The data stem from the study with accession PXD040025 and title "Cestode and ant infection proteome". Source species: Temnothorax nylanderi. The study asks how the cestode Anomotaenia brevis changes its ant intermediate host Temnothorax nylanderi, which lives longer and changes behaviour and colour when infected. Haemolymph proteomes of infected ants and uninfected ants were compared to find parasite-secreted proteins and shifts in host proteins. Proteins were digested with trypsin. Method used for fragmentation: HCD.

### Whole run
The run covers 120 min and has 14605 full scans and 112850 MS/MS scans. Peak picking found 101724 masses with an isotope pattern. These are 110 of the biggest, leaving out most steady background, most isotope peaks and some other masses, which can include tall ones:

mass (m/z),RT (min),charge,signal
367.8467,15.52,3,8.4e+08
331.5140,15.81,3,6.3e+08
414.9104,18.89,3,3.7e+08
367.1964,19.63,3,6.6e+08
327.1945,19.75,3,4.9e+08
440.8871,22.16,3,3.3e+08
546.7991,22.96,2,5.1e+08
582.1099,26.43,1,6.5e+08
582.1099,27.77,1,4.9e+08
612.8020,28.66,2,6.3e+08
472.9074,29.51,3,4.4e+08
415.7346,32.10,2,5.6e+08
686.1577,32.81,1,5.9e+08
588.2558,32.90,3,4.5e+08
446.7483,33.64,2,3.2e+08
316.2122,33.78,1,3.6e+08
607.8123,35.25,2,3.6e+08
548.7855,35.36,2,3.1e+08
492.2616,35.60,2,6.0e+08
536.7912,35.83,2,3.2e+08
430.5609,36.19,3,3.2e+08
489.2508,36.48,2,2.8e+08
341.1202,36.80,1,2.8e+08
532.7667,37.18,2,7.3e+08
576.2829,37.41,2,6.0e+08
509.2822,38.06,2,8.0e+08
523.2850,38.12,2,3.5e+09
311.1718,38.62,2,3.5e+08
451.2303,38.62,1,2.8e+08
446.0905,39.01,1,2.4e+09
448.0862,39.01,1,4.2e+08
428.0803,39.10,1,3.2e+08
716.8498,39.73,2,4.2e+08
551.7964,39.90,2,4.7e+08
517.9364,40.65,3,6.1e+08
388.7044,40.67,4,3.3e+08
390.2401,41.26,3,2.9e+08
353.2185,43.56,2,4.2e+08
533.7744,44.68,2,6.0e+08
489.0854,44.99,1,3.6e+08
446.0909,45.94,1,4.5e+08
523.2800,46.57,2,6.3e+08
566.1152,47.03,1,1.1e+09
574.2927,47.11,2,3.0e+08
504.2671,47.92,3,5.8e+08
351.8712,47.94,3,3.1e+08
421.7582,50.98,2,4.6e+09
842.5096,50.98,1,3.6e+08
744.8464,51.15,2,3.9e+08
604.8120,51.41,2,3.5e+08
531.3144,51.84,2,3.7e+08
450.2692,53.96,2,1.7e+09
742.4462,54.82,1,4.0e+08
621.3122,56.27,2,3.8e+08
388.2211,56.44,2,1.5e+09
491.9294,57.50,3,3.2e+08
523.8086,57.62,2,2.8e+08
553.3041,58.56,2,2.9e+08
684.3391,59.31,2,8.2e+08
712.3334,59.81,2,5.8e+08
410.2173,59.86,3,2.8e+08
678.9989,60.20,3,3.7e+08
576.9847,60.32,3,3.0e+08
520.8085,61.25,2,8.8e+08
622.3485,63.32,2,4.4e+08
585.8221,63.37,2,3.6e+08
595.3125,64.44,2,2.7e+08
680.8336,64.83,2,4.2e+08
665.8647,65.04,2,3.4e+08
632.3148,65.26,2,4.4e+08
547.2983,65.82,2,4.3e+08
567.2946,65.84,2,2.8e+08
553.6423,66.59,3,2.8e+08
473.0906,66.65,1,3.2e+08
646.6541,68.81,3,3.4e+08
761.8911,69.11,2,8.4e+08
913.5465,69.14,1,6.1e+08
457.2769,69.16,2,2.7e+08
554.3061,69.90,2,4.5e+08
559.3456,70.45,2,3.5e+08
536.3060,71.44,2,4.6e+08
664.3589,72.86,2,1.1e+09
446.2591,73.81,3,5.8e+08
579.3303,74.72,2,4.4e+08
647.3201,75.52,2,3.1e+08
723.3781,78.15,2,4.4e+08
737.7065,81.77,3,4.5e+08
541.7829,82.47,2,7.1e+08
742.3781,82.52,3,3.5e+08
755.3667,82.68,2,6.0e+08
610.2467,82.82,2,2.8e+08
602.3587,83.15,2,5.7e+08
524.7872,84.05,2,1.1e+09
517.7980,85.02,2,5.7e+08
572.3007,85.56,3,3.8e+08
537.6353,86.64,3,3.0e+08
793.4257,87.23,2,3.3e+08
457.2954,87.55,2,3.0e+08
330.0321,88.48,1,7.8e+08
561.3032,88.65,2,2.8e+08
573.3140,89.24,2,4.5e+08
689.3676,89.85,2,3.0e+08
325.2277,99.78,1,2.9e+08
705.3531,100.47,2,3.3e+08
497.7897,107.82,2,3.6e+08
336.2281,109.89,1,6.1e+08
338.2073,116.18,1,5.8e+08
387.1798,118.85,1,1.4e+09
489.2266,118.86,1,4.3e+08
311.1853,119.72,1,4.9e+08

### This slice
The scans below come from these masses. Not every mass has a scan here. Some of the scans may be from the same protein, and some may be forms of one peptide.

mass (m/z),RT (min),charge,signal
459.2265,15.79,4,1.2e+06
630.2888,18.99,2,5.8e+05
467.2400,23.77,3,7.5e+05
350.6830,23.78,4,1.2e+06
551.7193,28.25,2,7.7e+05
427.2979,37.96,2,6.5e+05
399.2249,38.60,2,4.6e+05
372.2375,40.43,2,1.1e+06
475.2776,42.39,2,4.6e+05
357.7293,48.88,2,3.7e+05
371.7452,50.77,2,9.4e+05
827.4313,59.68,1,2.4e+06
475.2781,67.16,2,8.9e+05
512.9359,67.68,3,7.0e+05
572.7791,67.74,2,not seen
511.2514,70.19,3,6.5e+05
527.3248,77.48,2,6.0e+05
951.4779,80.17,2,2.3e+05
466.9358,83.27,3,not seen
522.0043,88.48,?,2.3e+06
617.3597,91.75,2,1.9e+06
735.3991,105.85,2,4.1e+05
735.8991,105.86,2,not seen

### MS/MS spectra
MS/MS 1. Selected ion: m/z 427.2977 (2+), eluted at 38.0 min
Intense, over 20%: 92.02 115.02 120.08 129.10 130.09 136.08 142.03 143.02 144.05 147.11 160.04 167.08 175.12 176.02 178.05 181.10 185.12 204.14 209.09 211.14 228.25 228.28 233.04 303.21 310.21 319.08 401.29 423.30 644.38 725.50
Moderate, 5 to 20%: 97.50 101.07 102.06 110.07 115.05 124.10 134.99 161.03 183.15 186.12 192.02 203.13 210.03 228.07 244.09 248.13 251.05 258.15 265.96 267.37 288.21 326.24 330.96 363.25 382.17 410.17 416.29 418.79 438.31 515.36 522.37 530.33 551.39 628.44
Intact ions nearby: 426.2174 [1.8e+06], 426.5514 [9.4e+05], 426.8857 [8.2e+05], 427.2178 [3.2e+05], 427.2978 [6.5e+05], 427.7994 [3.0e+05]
Fragment assignments:
y1 +K	147.11
y2 +G	204.14
y3 +V	303.21
y4 +I	416.29
y5 +V	515.36
y6 +L	628.44
y7 +P	725.50
y7(2+)	363.25
b4	438.31
b5 +I	551.39
y1-H2O	129.10
y1-NH3	130.09
y2-H2O	186.12
b4-NH3(2+)	211.14
precursor-NH3(2+)	418.79
Likeliest peptide: KPLVIVGK
Posterior probability: 99%

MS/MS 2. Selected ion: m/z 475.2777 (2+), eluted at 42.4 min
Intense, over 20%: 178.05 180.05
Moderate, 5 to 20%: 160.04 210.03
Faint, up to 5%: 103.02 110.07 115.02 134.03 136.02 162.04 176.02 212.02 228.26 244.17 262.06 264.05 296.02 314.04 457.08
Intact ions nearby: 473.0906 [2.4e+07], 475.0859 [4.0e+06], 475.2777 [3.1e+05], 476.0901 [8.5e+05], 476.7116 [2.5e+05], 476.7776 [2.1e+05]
Fragment assignments:
y2 +PK	244.17
Imm-H	110.07
Likeliest peptide: HIQDVLPK
Posterior probability: 60%

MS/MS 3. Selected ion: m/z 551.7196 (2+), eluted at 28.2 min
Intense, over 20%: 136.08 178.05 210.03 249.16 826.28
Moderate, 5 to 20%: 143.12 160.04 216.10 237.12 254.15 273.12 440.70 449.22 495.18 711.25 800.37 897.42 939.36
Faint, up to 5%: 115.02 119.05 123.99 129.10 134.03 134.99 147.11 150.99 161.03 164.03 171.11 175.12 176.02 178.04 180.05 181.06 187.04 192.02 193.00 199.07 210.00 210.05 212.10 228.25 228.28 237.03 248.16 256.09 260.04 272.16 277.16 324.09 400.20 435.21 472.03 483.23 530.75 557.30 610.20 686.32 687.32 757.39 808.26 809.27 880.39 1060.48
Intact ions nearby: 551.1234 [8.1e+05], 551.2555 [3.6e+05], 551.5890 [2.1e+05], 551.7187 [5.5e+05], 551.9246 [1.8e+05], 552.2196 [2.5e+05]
Fragment assignments:
y1 +R	175.12
y3 +C(+57.02)C(+57.02)	495.18
y4 +D	610.20
y5 +T	711.25
y6 +D	826.28
y7 +L	939.36
b2 +YL	277.16
y6-H2O	808.26
y6-NH3	809.27
a2	249.16
Imm-Y	136.08
Likeliest peptide: YLDTDC(+57.02)C(+57.02)R
Posterior probability: 99%

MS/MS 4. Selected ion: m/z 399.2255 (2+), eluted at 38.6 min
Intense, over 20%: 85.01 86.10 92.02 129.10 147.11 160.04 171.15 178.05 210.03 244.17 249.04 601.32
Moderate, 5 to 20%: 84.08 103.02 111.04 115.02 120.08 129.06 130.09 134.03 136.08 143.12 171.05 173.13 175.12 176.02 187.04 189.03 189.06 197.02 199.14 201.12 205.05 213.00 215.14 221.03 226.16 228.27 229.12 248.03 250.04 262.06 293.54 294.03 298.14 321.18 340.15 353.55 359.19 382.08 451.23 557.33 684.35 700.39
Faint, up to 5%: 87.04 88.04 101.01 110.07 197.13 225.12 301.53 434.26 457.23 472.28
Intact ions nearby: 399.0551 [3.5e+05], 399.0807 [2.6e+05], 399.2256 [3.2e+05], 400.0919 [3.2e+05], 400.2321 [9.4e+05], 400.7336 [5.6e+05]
Fragment assignments:
y1 +K	147.11
y3 +SS	321.18
y4 +L	434.26
y6 +SY	684.35
b2 +LS	201.12
y1-H2O	129.10
y1-NH3	130.09
a2	173.13
Imm-K-NH3	84.08
Imm-L/I	86.10
Imm-Y	136.08
Likeliest peptide: LSYLSSK
Posterior probability: 90%

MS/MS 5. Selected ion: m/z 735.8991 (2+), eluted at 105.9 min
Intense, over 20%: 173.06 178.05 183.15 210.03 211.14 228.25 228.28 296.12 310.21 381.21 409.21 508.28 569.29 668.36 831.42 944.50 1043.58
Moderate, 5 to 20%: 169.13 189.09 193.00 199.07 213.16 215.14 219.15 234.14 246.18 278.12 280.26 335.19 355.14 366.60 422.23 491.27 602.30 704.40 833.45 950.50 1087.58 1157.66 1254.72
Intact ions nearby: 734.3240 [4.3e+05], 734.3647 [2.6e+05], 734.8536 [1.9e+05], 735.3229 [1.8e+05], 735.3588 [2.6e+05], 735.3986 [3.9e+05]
Fragment assignments:
y2 +SK	234.14
y3 +T	335.19
y4 +S	422.23
y5 +F	569.29
y6 +V	668.36
y7 +Y	831.42
y8 +L	944.50
y9 +V	1043.58
b2-H2O	199.07
b3-H2O	296.12
b4-H2O	409.21
b5-H2O	508.28
a2	189.09
int PLV	310.21
Likeliest peptide: ESPLVLYVFSTSK as its M+1 isotope
Posterior probability: 99%

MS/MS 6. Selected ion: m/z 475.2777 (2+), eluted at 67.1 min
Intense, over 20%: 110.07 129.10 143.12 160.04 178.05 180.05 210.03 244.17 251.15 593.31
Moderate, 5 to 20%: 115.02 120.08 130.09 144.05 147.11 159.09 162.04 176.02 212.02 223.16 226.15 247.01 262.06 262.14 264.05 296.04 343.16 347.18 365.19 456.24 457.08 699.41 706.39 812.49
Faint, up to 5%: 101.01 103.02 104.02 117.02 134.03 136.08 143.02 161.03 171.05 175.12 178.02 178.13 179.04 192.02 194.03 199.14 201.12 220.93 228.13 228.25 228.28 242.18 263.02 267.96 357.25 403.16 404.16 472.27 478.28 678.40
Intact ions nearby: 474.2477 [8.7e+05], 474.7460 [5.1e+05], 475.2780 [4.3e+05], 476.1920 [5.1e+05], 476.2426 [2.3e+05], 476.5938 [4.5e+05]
Fragment assignments:
y1 +K	147.11
y2 +P	244.17
y3 +L	357.25
y6 +QDV	699.41
y7 +I	812.49
b2 +HI	251.15
b5 +QDV	593.31
b6 +L	706.39
y1-H2O	129.10
y1-NH3	130.09
y2-H2O	226.15
a2	223.16
a6	678.40
int QDV	343.16
int IQDV	456.24
Imm-H	110.07
Likeliest peptide: HIQDVLPK
Posterior probability: 98%

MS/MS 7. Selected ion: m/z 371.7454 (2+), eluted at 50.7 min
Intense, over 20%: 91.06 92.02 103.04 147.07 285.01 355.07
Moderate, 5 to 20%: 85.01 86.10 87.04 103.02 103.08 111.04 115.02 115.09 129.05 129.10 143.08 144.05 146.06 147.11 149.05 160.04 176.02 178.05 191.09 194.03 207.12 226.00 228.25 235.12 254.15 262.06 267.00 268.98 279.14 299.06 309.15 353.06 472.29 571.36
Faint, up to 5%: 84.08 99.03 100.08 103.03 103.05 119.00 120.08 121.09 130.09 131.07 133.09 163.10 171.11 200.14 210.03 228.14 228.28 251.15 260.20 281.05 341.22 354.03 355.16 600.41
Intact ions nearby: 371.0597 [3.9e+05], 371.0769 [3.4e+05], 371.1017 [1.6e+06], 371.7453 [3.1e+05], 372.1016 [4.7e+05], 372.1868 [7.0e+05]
Fragment assignments: nothing assigned
Likeliest peptide: unidentified

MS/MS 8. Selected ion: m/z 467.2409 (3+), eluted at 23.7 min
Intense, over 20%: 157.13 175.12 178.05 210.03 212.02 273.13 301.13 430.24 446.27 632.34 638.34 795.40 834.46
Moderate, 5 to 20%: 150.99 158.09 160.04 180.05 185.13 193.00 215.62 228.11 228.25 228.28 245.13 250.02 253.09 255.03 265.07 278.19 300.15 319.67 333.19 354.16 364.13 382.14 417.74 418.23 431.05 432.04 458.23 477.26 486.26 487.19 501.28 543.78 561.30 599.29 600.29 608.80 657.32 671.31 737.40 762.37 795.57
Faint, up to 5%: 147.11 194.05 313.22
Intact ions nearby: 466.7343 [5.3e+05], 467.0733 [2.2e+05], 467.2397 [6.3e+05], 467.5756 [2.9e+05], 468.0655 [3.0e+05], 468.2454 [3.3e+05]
Fragment assignments:
y1 +R	175.12
y3 +AS	333.19
y4 +P	430.24
y4(2+)	215.62
y5 +A	501.28
y6 +H	638.34
y6(2+)	319.67
y7 +V	737.40
y8 +P	834.46
y8(2+)	417.74
y9(2+) +H	486.26
y10(2+) +D	543.78
b2 +AI	185.13
b7	762.37
y1-NH3	158.09
y2-NH3	245.13
y9-H2O(2+)	477.26
y11-H2O(2+)	599.29
a2	157.13
int EDH-H2O	364.13
int EDH	382.14
Likeliest peptide: AIEDHPVHAPASR
Posterior probability: 99%

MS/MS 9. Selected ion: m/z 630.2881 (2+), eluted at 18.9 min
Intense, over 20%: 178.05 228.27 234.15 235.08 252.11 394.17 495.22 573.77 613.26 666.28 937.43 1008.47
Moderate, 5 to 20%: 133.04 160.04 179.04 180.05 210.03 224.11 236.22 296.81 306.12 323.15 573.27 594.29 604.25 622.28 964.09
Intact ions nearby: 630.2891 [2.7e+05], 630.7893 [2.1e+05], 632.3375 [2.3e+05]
Fragment assignments:
y2 +SK	234.15
y3 +C(+57.02)	394.17
y4 +T	495.22
y5 +V	594.29
y8 +DEV	937.43
y9 +A	1008.47
y10(2+) +H	573.27
b2 +NH	252.11
b3 +A	323.15
b6 +DEV	666.28
b2-NH3	235.08
b3-NH3	306.12
a2	224.11
Imm-C(cam)	133.04
Likeliest peptide: NHADEVVTC(+57.02)SK
Posterior probability: 99%

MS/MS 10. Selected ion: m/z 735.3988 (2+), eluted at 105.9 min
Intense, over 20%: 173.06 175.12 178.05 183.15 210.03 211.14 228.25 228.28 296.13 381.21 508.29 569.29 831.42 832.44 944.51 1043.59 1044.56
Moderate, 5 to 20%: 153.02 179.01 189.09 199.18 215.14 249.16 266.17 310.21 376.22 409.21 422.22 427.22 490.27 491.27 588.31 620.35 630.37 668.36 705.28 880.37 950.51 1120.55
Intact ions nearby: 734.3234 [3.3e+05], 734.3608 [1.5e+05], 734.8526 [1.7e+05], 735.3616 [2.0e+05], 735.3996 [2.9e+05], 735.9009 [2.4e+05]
Fragment assignments:
y4	422.22
y5 +F	569.29
y6 +V	668.36
y7 +Y	831.42
y8 +L	944.51
y9 +V	1043.59
b4	427.22
b3-H2O	296.13
b4-H2O	409.21
a2	189.09
int PLV	310.21
int VLY	376.22
Likeliest peptide: ESPLVLYVFSTSK
Posterior probability: 99%

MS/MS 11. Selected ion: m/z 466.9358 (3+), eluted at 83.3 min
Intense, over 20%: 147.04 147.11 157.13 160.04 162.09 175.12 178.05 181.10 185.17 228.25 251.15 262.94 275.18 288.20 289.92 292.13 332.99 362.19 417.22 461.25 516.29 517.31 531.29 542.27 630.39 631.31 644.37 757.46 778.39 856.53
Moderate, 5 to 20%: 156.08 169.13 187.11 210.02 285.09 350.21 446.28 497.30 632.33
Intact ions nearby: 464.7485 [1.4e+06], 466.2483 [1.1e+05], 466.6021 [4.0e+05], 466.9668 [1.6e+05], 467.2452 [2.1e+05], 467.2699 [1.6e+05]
Fragment assignments:
y1 +R	175.12
y2 +L	288.20
y4 +NE	531.29
y5 +L	644.37
y6 +L	757.46
y7 +V	856.53
y8(2+) +H	497.30
b2 +YQ	292.13
b4 +LH	542.27
Likeliest peptide: YQLHVLLNELR as its M+1 isotope
Posterior probability: 99%

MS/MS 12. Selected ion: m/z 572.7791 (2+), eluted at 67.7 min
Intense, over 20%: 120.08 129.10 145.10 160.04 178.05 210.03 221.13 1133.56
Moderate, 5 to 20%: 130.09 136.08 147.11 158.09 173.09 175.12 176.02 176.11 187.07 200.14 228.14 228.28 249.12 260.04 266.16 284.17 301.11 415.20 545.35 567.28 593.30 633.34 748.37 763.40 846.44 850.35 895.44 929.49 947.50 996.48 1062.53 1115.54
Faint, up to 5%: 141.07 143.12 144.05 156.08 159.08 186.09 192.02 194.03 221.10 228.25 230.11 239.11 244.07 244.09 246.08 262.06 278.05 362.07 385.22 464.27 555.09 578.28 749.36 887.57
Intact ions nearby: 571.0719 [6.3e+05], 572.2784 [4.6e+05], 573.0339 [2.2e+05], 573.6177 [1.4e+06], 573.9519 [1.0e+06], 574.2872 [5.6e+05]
Fragment assignments:
y1 +K	147.11
y2 +H	284.17
y3 +T	385.22
y5 +TF	633.34
y6 +D	748.37
y7 +F	895.44
y8 +T	996.48
b2 +FT	249.12
y1-H2O	129.10
y1-NH3	130.09
y2-H2O	266.16
a2	221.13
Imm-F	120.08
Likeliest peptide: FTFDTFTHK as its M+1 isotope
Posterior probability: 98%

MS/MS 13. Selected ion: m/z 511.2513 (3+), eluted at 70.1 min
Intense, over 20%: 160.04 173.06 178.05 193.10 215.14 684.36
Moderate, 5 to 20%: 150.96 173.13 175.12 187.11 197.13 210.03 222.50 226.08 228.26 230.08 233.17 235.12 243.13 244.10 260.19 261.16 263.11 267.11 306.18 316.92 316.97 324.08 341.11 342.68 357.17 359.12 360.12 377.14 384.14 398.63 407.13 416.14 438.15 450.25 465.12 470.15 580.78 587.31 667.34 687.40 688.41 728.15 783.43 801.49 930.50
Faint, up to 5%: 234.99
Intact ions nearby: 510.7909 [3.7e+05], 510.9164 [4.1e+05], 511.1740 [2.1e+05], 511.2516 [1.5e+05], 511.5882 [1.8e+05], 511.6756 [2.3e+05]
Fragment assignments:
y1 +R	175.12
y3 +FQ	450.25
y4 +H	587.31
y5 +P	684.36
y5(2+)	342.68
y6 +V	783.43
y7 +F	930.50
b2 +IE	243.13
y5-NH3	667.34
a2	215.14
int END	359.12
Likeliest peptide: IEENDFVPHFQR as its M+1 isotope
Posterior probability: 98%

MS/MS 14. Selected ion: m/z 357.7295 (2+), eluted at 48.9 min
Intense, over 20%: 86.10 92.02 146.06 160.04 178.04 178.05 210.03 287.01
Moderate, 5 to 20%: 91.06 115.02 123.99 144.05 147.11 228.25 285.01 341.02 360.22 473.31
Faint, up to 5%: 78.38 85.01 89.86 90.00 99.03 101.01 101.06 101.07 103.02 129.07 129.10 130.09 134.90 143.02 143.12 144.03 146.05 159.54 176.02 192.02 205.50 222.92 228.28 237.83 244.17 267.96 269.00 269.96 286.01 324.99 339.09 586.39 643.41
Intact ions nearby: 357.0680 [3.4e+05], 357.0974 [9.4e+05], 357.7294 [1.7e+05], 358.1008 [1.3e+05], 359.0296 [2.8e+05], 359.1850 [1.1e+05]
Fragment assignments:
y1 +K	147.11
y4 +GGV	360.22
y5 +L	473.31
y6 +L	586.39
y7 +G	643.41
b2 +AG	129.07
y1-H2O	129.10
y1-NH3	130.09
a2	101.07
Imm-L/I	86.10
Likeliest peptide: AGLLGGVK
Posterior probability: 90%

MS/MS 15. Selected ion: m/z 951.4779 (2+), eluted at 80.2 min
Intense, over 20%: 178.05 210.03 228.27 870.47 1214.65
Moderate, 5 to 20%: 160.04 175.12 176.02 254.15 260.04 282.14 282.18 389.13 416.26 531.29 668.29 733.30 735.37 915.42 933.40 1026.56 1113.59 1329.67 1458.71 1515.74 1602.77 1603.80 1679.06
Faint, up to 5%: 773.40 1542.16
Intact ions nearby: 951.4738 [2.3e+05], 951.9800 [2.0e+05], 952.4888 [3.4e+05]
Fragment assignments:
y1 +R	175.12
y3 +LQ	416.26
y4 +D	531.29
y7 +PLE	870.47
y9 +GV	1026.56
y10 +S	1113.59
y11 +T	1214.65
y12 +D	1329.67
y13 +E	1458.71
y14 +G	1515.74
y15 +S	1602.77
b3-H2O	282.18
b10-H2O	915.42
int GVP	254.15
int SGED	389.13
Likeliest peptide: VSISGEDTSGVPLEDLQR
Posterior probability: 99%

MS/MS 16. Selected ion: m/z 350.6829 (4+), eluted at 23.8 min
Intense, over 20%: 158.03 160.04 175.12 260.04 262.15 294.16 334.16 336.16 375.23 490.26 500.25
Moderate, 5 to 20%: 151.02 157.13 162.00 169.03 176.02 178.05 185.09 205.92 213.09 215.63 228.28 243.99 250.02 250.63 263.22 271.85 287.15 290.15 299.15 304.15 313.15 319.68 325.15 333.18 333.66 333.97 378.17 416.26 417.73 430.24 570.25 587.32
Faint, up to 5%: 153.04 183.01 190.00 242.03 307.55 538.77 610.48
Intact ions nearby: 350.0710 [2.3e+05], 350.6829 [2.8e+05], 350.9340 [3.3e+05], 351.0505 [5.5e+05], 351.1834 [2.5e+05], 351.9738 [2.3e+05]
Same neutral mass as scan 8, at another charge and at about the same time. Shared peaks include scan 8's y1, y3, y4, y4(2+), y6(2+) and y8(2+).
Fragment assignments:
y1 +R	175.12
y2 +S	262.15
y3 +A	333.18
y4 +P	430.24
y4(2+)	215.63
y6(2+) +HA	319.68
y8(2+) +PV	417.73
a2	157.13
Likeliest peptide: AIEDHPVHAPASR
Posterior probability: 99%

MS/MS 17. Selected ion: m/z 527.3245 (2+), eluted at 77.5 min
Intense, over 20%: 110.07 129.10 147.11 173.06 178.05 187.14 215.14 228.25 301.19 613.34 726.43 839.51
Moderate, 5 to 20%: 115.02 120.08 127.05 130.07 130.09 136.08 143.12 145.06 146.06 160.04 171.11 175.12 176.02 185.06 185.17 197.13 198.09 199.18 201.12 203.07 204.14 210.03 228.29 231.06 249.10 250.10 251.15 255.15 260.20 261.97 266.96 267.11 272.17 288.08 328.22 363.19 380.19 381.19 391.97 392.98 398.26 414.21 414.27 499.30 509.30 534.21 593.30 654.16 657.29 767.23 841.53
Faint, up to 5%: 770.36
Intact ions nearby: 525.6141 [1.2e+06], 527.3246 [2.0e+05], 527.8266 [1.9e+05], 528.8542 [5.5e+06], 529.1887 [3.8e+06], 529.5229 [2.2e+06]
Fragment assignments:
y1 +R	175.12
y2 +P	272.17
y4 +NL	499.30
y5 +N	613.34
y6 +L	726.43
y7 +L	839.51
b2 +TI	215.14
b3 +L	328.22
y2-NH3	255.15
b2-H2O	197.13
a2	187.14
Likeliest peptide: TILLNNLPR
Posterior probability: 99%

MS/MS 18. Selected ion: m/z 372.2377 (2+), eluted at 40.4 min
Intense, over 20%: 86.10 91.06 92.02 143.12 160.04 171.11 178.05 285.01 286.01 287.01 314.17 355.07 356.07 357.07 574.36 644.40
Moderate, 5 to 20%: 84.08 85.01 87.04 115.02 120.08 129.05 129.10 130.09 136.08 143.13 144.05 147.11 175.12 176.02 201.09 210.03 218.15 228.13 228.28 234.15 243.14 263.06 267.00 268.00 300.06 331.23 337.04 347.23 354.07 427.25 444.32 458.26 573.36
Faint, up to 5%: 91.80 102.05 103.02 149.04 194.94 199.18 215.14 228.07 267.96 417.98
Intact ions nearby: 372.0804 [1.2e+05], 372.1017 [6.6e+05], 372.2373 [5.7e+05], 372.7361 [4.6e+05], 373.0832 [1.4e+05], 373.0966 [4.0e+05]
Fragment assignments:
y1 +K	147.11
y2 +A	218.15
y3 +L	331.23
y4 +I	444.32
y5 +E	573.36
y6 +A	644.40
b2 +VA	171.11
y1-H2O	129.10
y1-NH3	130.09
a2	143.12
int AEI	314.17
int AEIL	427.25
Imm-K-NH3	84.08
Imm-L/I	86.10
Imm-E	102.05
Likeliest peptide: VAEILAK
Posterior probability: 95%

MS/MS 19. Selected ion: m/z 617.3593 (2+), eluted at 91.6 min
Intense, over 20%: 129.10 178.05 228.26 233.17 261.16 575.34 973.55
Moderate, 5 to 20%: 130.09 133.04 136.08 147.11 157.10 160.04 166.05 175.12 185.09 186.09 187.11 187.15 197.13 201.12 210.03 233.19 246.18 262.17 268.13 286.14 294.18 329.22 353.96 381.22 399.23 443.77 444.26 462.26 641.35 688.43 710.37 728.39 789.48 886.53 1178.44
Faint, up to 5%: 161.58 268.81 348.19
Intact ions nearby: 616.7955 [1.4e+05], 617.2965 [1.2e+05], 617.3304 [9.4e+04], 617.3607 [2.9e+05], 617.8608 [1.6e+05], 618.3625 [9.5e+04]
Fragment assignments:
y1 +K	147.11
y2 +V	246.18
y4 +TD	462.26
y5 +L	575.34
y6 +I	688.43
y7 +T	789.48
y8 +P	886.53
y8(2+)	443.77
y9 +S	973.55
b2 +FI	261.16
b3 +S	348.19
y1-H2O	129.10
y1-NH3	130.09
b6-H2O	641.35
a2	233.17
int SP-CO	157.10
int SP	185.09
int IS	201.12
int SPT-H2O	268.13
int SPT	286.14
Likeliest peptide: FISPTILTDVK
Posterior probability: 99%

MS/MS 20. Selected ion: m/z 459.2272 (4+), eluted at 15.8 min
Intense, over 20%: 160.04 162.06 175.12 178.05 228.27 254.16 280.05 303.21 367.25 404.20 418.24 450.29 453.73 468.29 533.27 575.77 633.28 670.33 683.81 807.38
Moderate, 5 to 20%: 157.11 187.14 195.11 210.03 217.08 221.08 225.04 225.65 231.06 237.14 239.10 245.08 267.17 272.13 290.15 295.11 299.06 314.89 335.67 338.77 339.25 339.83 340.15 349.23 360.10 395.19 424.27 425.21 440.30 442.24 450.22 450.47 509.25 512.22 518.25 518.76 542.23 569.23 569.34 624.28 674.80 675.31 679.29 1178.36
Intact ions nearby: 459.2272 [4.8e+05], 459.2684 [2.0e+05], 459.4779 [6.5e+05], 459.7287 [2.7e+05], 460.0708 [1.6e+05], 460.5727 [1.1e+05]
Fragment assignments:
y2 +RK	303.21
y3 +D	418.24
y4 +D	533.27
y5 +H	670.33
y5(2+)	335.67
y6 +H	807.38
y6(2+)	404.20
y7(2+) +V	453.73
y8(2+) +E	518.25
y9(2+) +D	575.77
y10(2+) +D	633.28
y11(2+) +T	683.81
b2 +RP	254.16
b3 +L	367.25
b4 +T	468.29
b5 +T	569.34
y6-H2O(2+)	395.19
y8-H2O(2+)	509.25
y10-H2O(2+)	624.28
y11-H2O(2+)	674.80
b2-NH3	237.14
b3-H2O	349.23
b3-H2O(2+)	175.12
b4-H2O	450.29
b4-H2O(2+)	225.65
a3	339.25
a4	440.30
int TD	217.08
int DD	231.06
int DE	245.08
int DR	272.13
int DDE	360.10
y8(2+) isotope	518.76
Likeliest peptide: RPLTTDDEVHHDDRK
Posterior probability: 99%

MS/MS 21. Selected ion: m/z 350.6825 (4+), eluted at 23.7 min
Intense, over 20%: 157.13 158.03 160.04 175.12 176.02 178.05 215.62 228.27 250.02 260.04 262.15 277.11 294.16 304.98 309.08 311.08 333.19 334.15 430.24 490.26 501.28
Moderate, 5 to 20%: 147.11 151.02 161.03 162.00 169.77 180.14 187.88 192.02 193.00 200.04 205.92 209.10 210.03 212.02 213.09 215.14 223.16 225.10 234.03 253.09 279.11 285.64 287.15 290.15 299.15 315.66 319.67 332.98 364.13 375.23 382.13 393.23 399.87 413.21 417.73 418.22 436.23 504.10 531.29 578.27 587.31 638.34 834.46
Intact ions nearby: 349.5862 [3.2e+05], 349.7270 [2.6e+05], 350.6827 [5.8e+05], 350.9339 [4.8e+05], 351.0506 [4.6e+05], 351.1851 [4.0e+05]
Same neutral mass as scan 8, in a different charge state and at about the same time. Shared peaks include that scan's y3, y4, y4(2+), y5, y6, y6(2+), y8 and y8(2+).
Fragment assignments:
y1 +R	175.12
y2 +S	262.15
y3 +A	333.19
y4 +P	430.24
y4(2+)	215.62
y5 +A	501.28
y6 +H	638.34
y6(2+)	319.67
y8 +PV	834.46
y8(2+)	417.73
y4-NH3	413.21
a2	157.13
int EDH-H2O	364.13
int EDH	382.13
Likeliest peptide: AIEDHPVHAPASR
Posterior probability: 99%

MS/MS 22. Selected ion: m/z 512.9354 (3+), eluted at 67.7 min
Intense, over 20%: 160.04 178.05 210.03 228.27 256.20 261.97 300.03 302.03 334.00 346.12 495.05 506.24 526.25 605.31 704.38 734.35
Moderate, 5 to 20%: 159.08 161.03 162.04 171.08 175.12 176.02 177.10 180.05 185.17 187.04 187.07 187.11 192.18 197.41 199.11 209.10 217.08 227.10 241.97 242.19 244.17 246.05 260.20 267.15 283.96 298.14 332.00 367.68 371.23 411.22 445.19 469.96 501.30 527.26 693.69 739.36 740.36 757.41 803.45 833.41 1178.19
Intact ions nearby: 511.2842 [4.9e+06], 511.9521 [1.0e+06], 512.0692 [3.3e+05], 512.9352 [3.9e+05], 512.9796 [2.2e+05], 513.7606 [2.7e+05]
Fragment assignments:
y2 +IK	260.20
y5 +SEE	605.31
y6 +V	704.38
y7 +V	803.45
y11(3+)	411.22
b2 +AH	209.10
b5 +PEA	506.24
b7 +ID	734.35
b7(2+)	367.68
b8 +V	833.41
y3-H2O	371.23
Likeliest peptide: AHPEAIDVVSEEIK
Posterior probability: 90%

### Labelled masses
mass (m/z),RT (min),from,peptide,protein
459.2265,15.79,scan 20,RPLTTDDEVHHDDRK,AMP deaminase (A0A6J1QHQ4)
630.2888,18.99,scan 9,NHADEVVTC(+57.02)SK,AMP deaminase (A0A6J1QHQ4)
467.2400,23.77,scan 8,AIEDHPVHAPASR,AMP deaminase (A0A6J1QHQ4)
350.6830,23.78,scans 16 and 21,AIEDHPVHAPASR,AMP deaminase (A0A6J1QHQ4)
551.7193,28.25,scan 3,YLDTDC(+57.02)C(+57.02)R,Aldehyde dehydrogenase (A0A4V3SAY6)
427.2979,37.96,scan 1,KPLVIVGK,2-hydroxyacyl-CoA lyase (A0A6J1R241)
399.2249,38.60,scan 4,LSYLSSK,AMP deaminase (A0A6J1QHQ4)
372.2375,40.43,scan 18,VAEILAK,Aldehyde dehydrogenase (A0A4V3SAY6)
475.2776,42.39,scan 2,HIQDVLPK (uncertain),"2-hydroxyacyl-CoA lyase (A0A6J1R241), if the peptide is right"
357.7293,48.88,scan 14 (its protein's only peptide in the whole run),AGLLGGVK,Aromatic-L-amino-acid decarboxylase (A0A6J1Q0S6) (rests on one peptide)
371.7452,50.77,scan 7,unlabelled,-
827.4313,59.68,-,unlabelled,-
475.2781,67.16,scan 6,HIQDVLPK,2-hydroxyacyl-CoA lyase (A0A6J1R241)
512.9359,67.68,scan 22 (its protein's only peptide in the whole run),AHPEAIDVVSEEIK,Uncharacterized protein LOC112462764 (A0A6J1QPX2) (rests on one peptide)
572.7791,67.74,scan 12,FTFDTFTHK as its M+1 isotope,Aldehyde dehydrogenase (A0A4V3SAY6)
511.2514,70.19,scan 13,IEENDFVPHFQR as its M+1 isotope,AMP deaminase (A0A6J1QHQ4)
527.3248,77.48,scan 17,TILLNNLPR,2-hydroxyacyl-CoA lyase (A0A6J1R241)
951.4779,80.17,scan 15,VSISGEDTSGVPLEDLQR,AMP deaminase (A0A6J1QHQ4)
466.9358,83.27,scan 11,YQLHVLLNELR as its M+1 isotope,AMP deaminase (A0A6J1QHQ4)
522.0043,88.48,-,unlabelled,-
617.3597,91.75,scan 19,FISPTILTDVK,Aldehyde dehydrogenase (A0A4V3SAY6)
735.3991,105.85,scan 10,ESPLVLYVFSTSK,Aldehyde dehydrogenase (A0A4V3SAY6)
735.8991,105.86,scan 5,ESPLVLYVFSTSK as its M+1 isotope,Aldehyde dehydrogenase (A0A4V3SAY6)

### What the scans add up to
- Scans 1, 6 and 17: 3 peptides of 2-hydroxyacyl-CoA lyase (LOC112465651, A0A6J1R241, Temnothorax curvispinosus). These scans cover residues 203-210, 371-378 and 395-403 of its 566 residues. Scan 2 may belong here too.
- Scans 3, 5, 10, 12, 18 and 19: 5 peptides of Aldehyde dehydrogenase (DBV15_01763, A0A4V3SAY6, Temnothorax longispinosus). These scans cover residues 192-199, 351-361, 395-407, 453-461 and 472-478 of its 538 residues.
- Scans 4, 8, 9, 11, 13, 15, 16, 20 and 21: 7 peptides of AMP deaminase (LOC112461050, A0A6J1QHQ4, Temnothorax curvispinosus). These scans cover residues 134-163, 200-227, 299-316 and 360-370 of its 792 residues.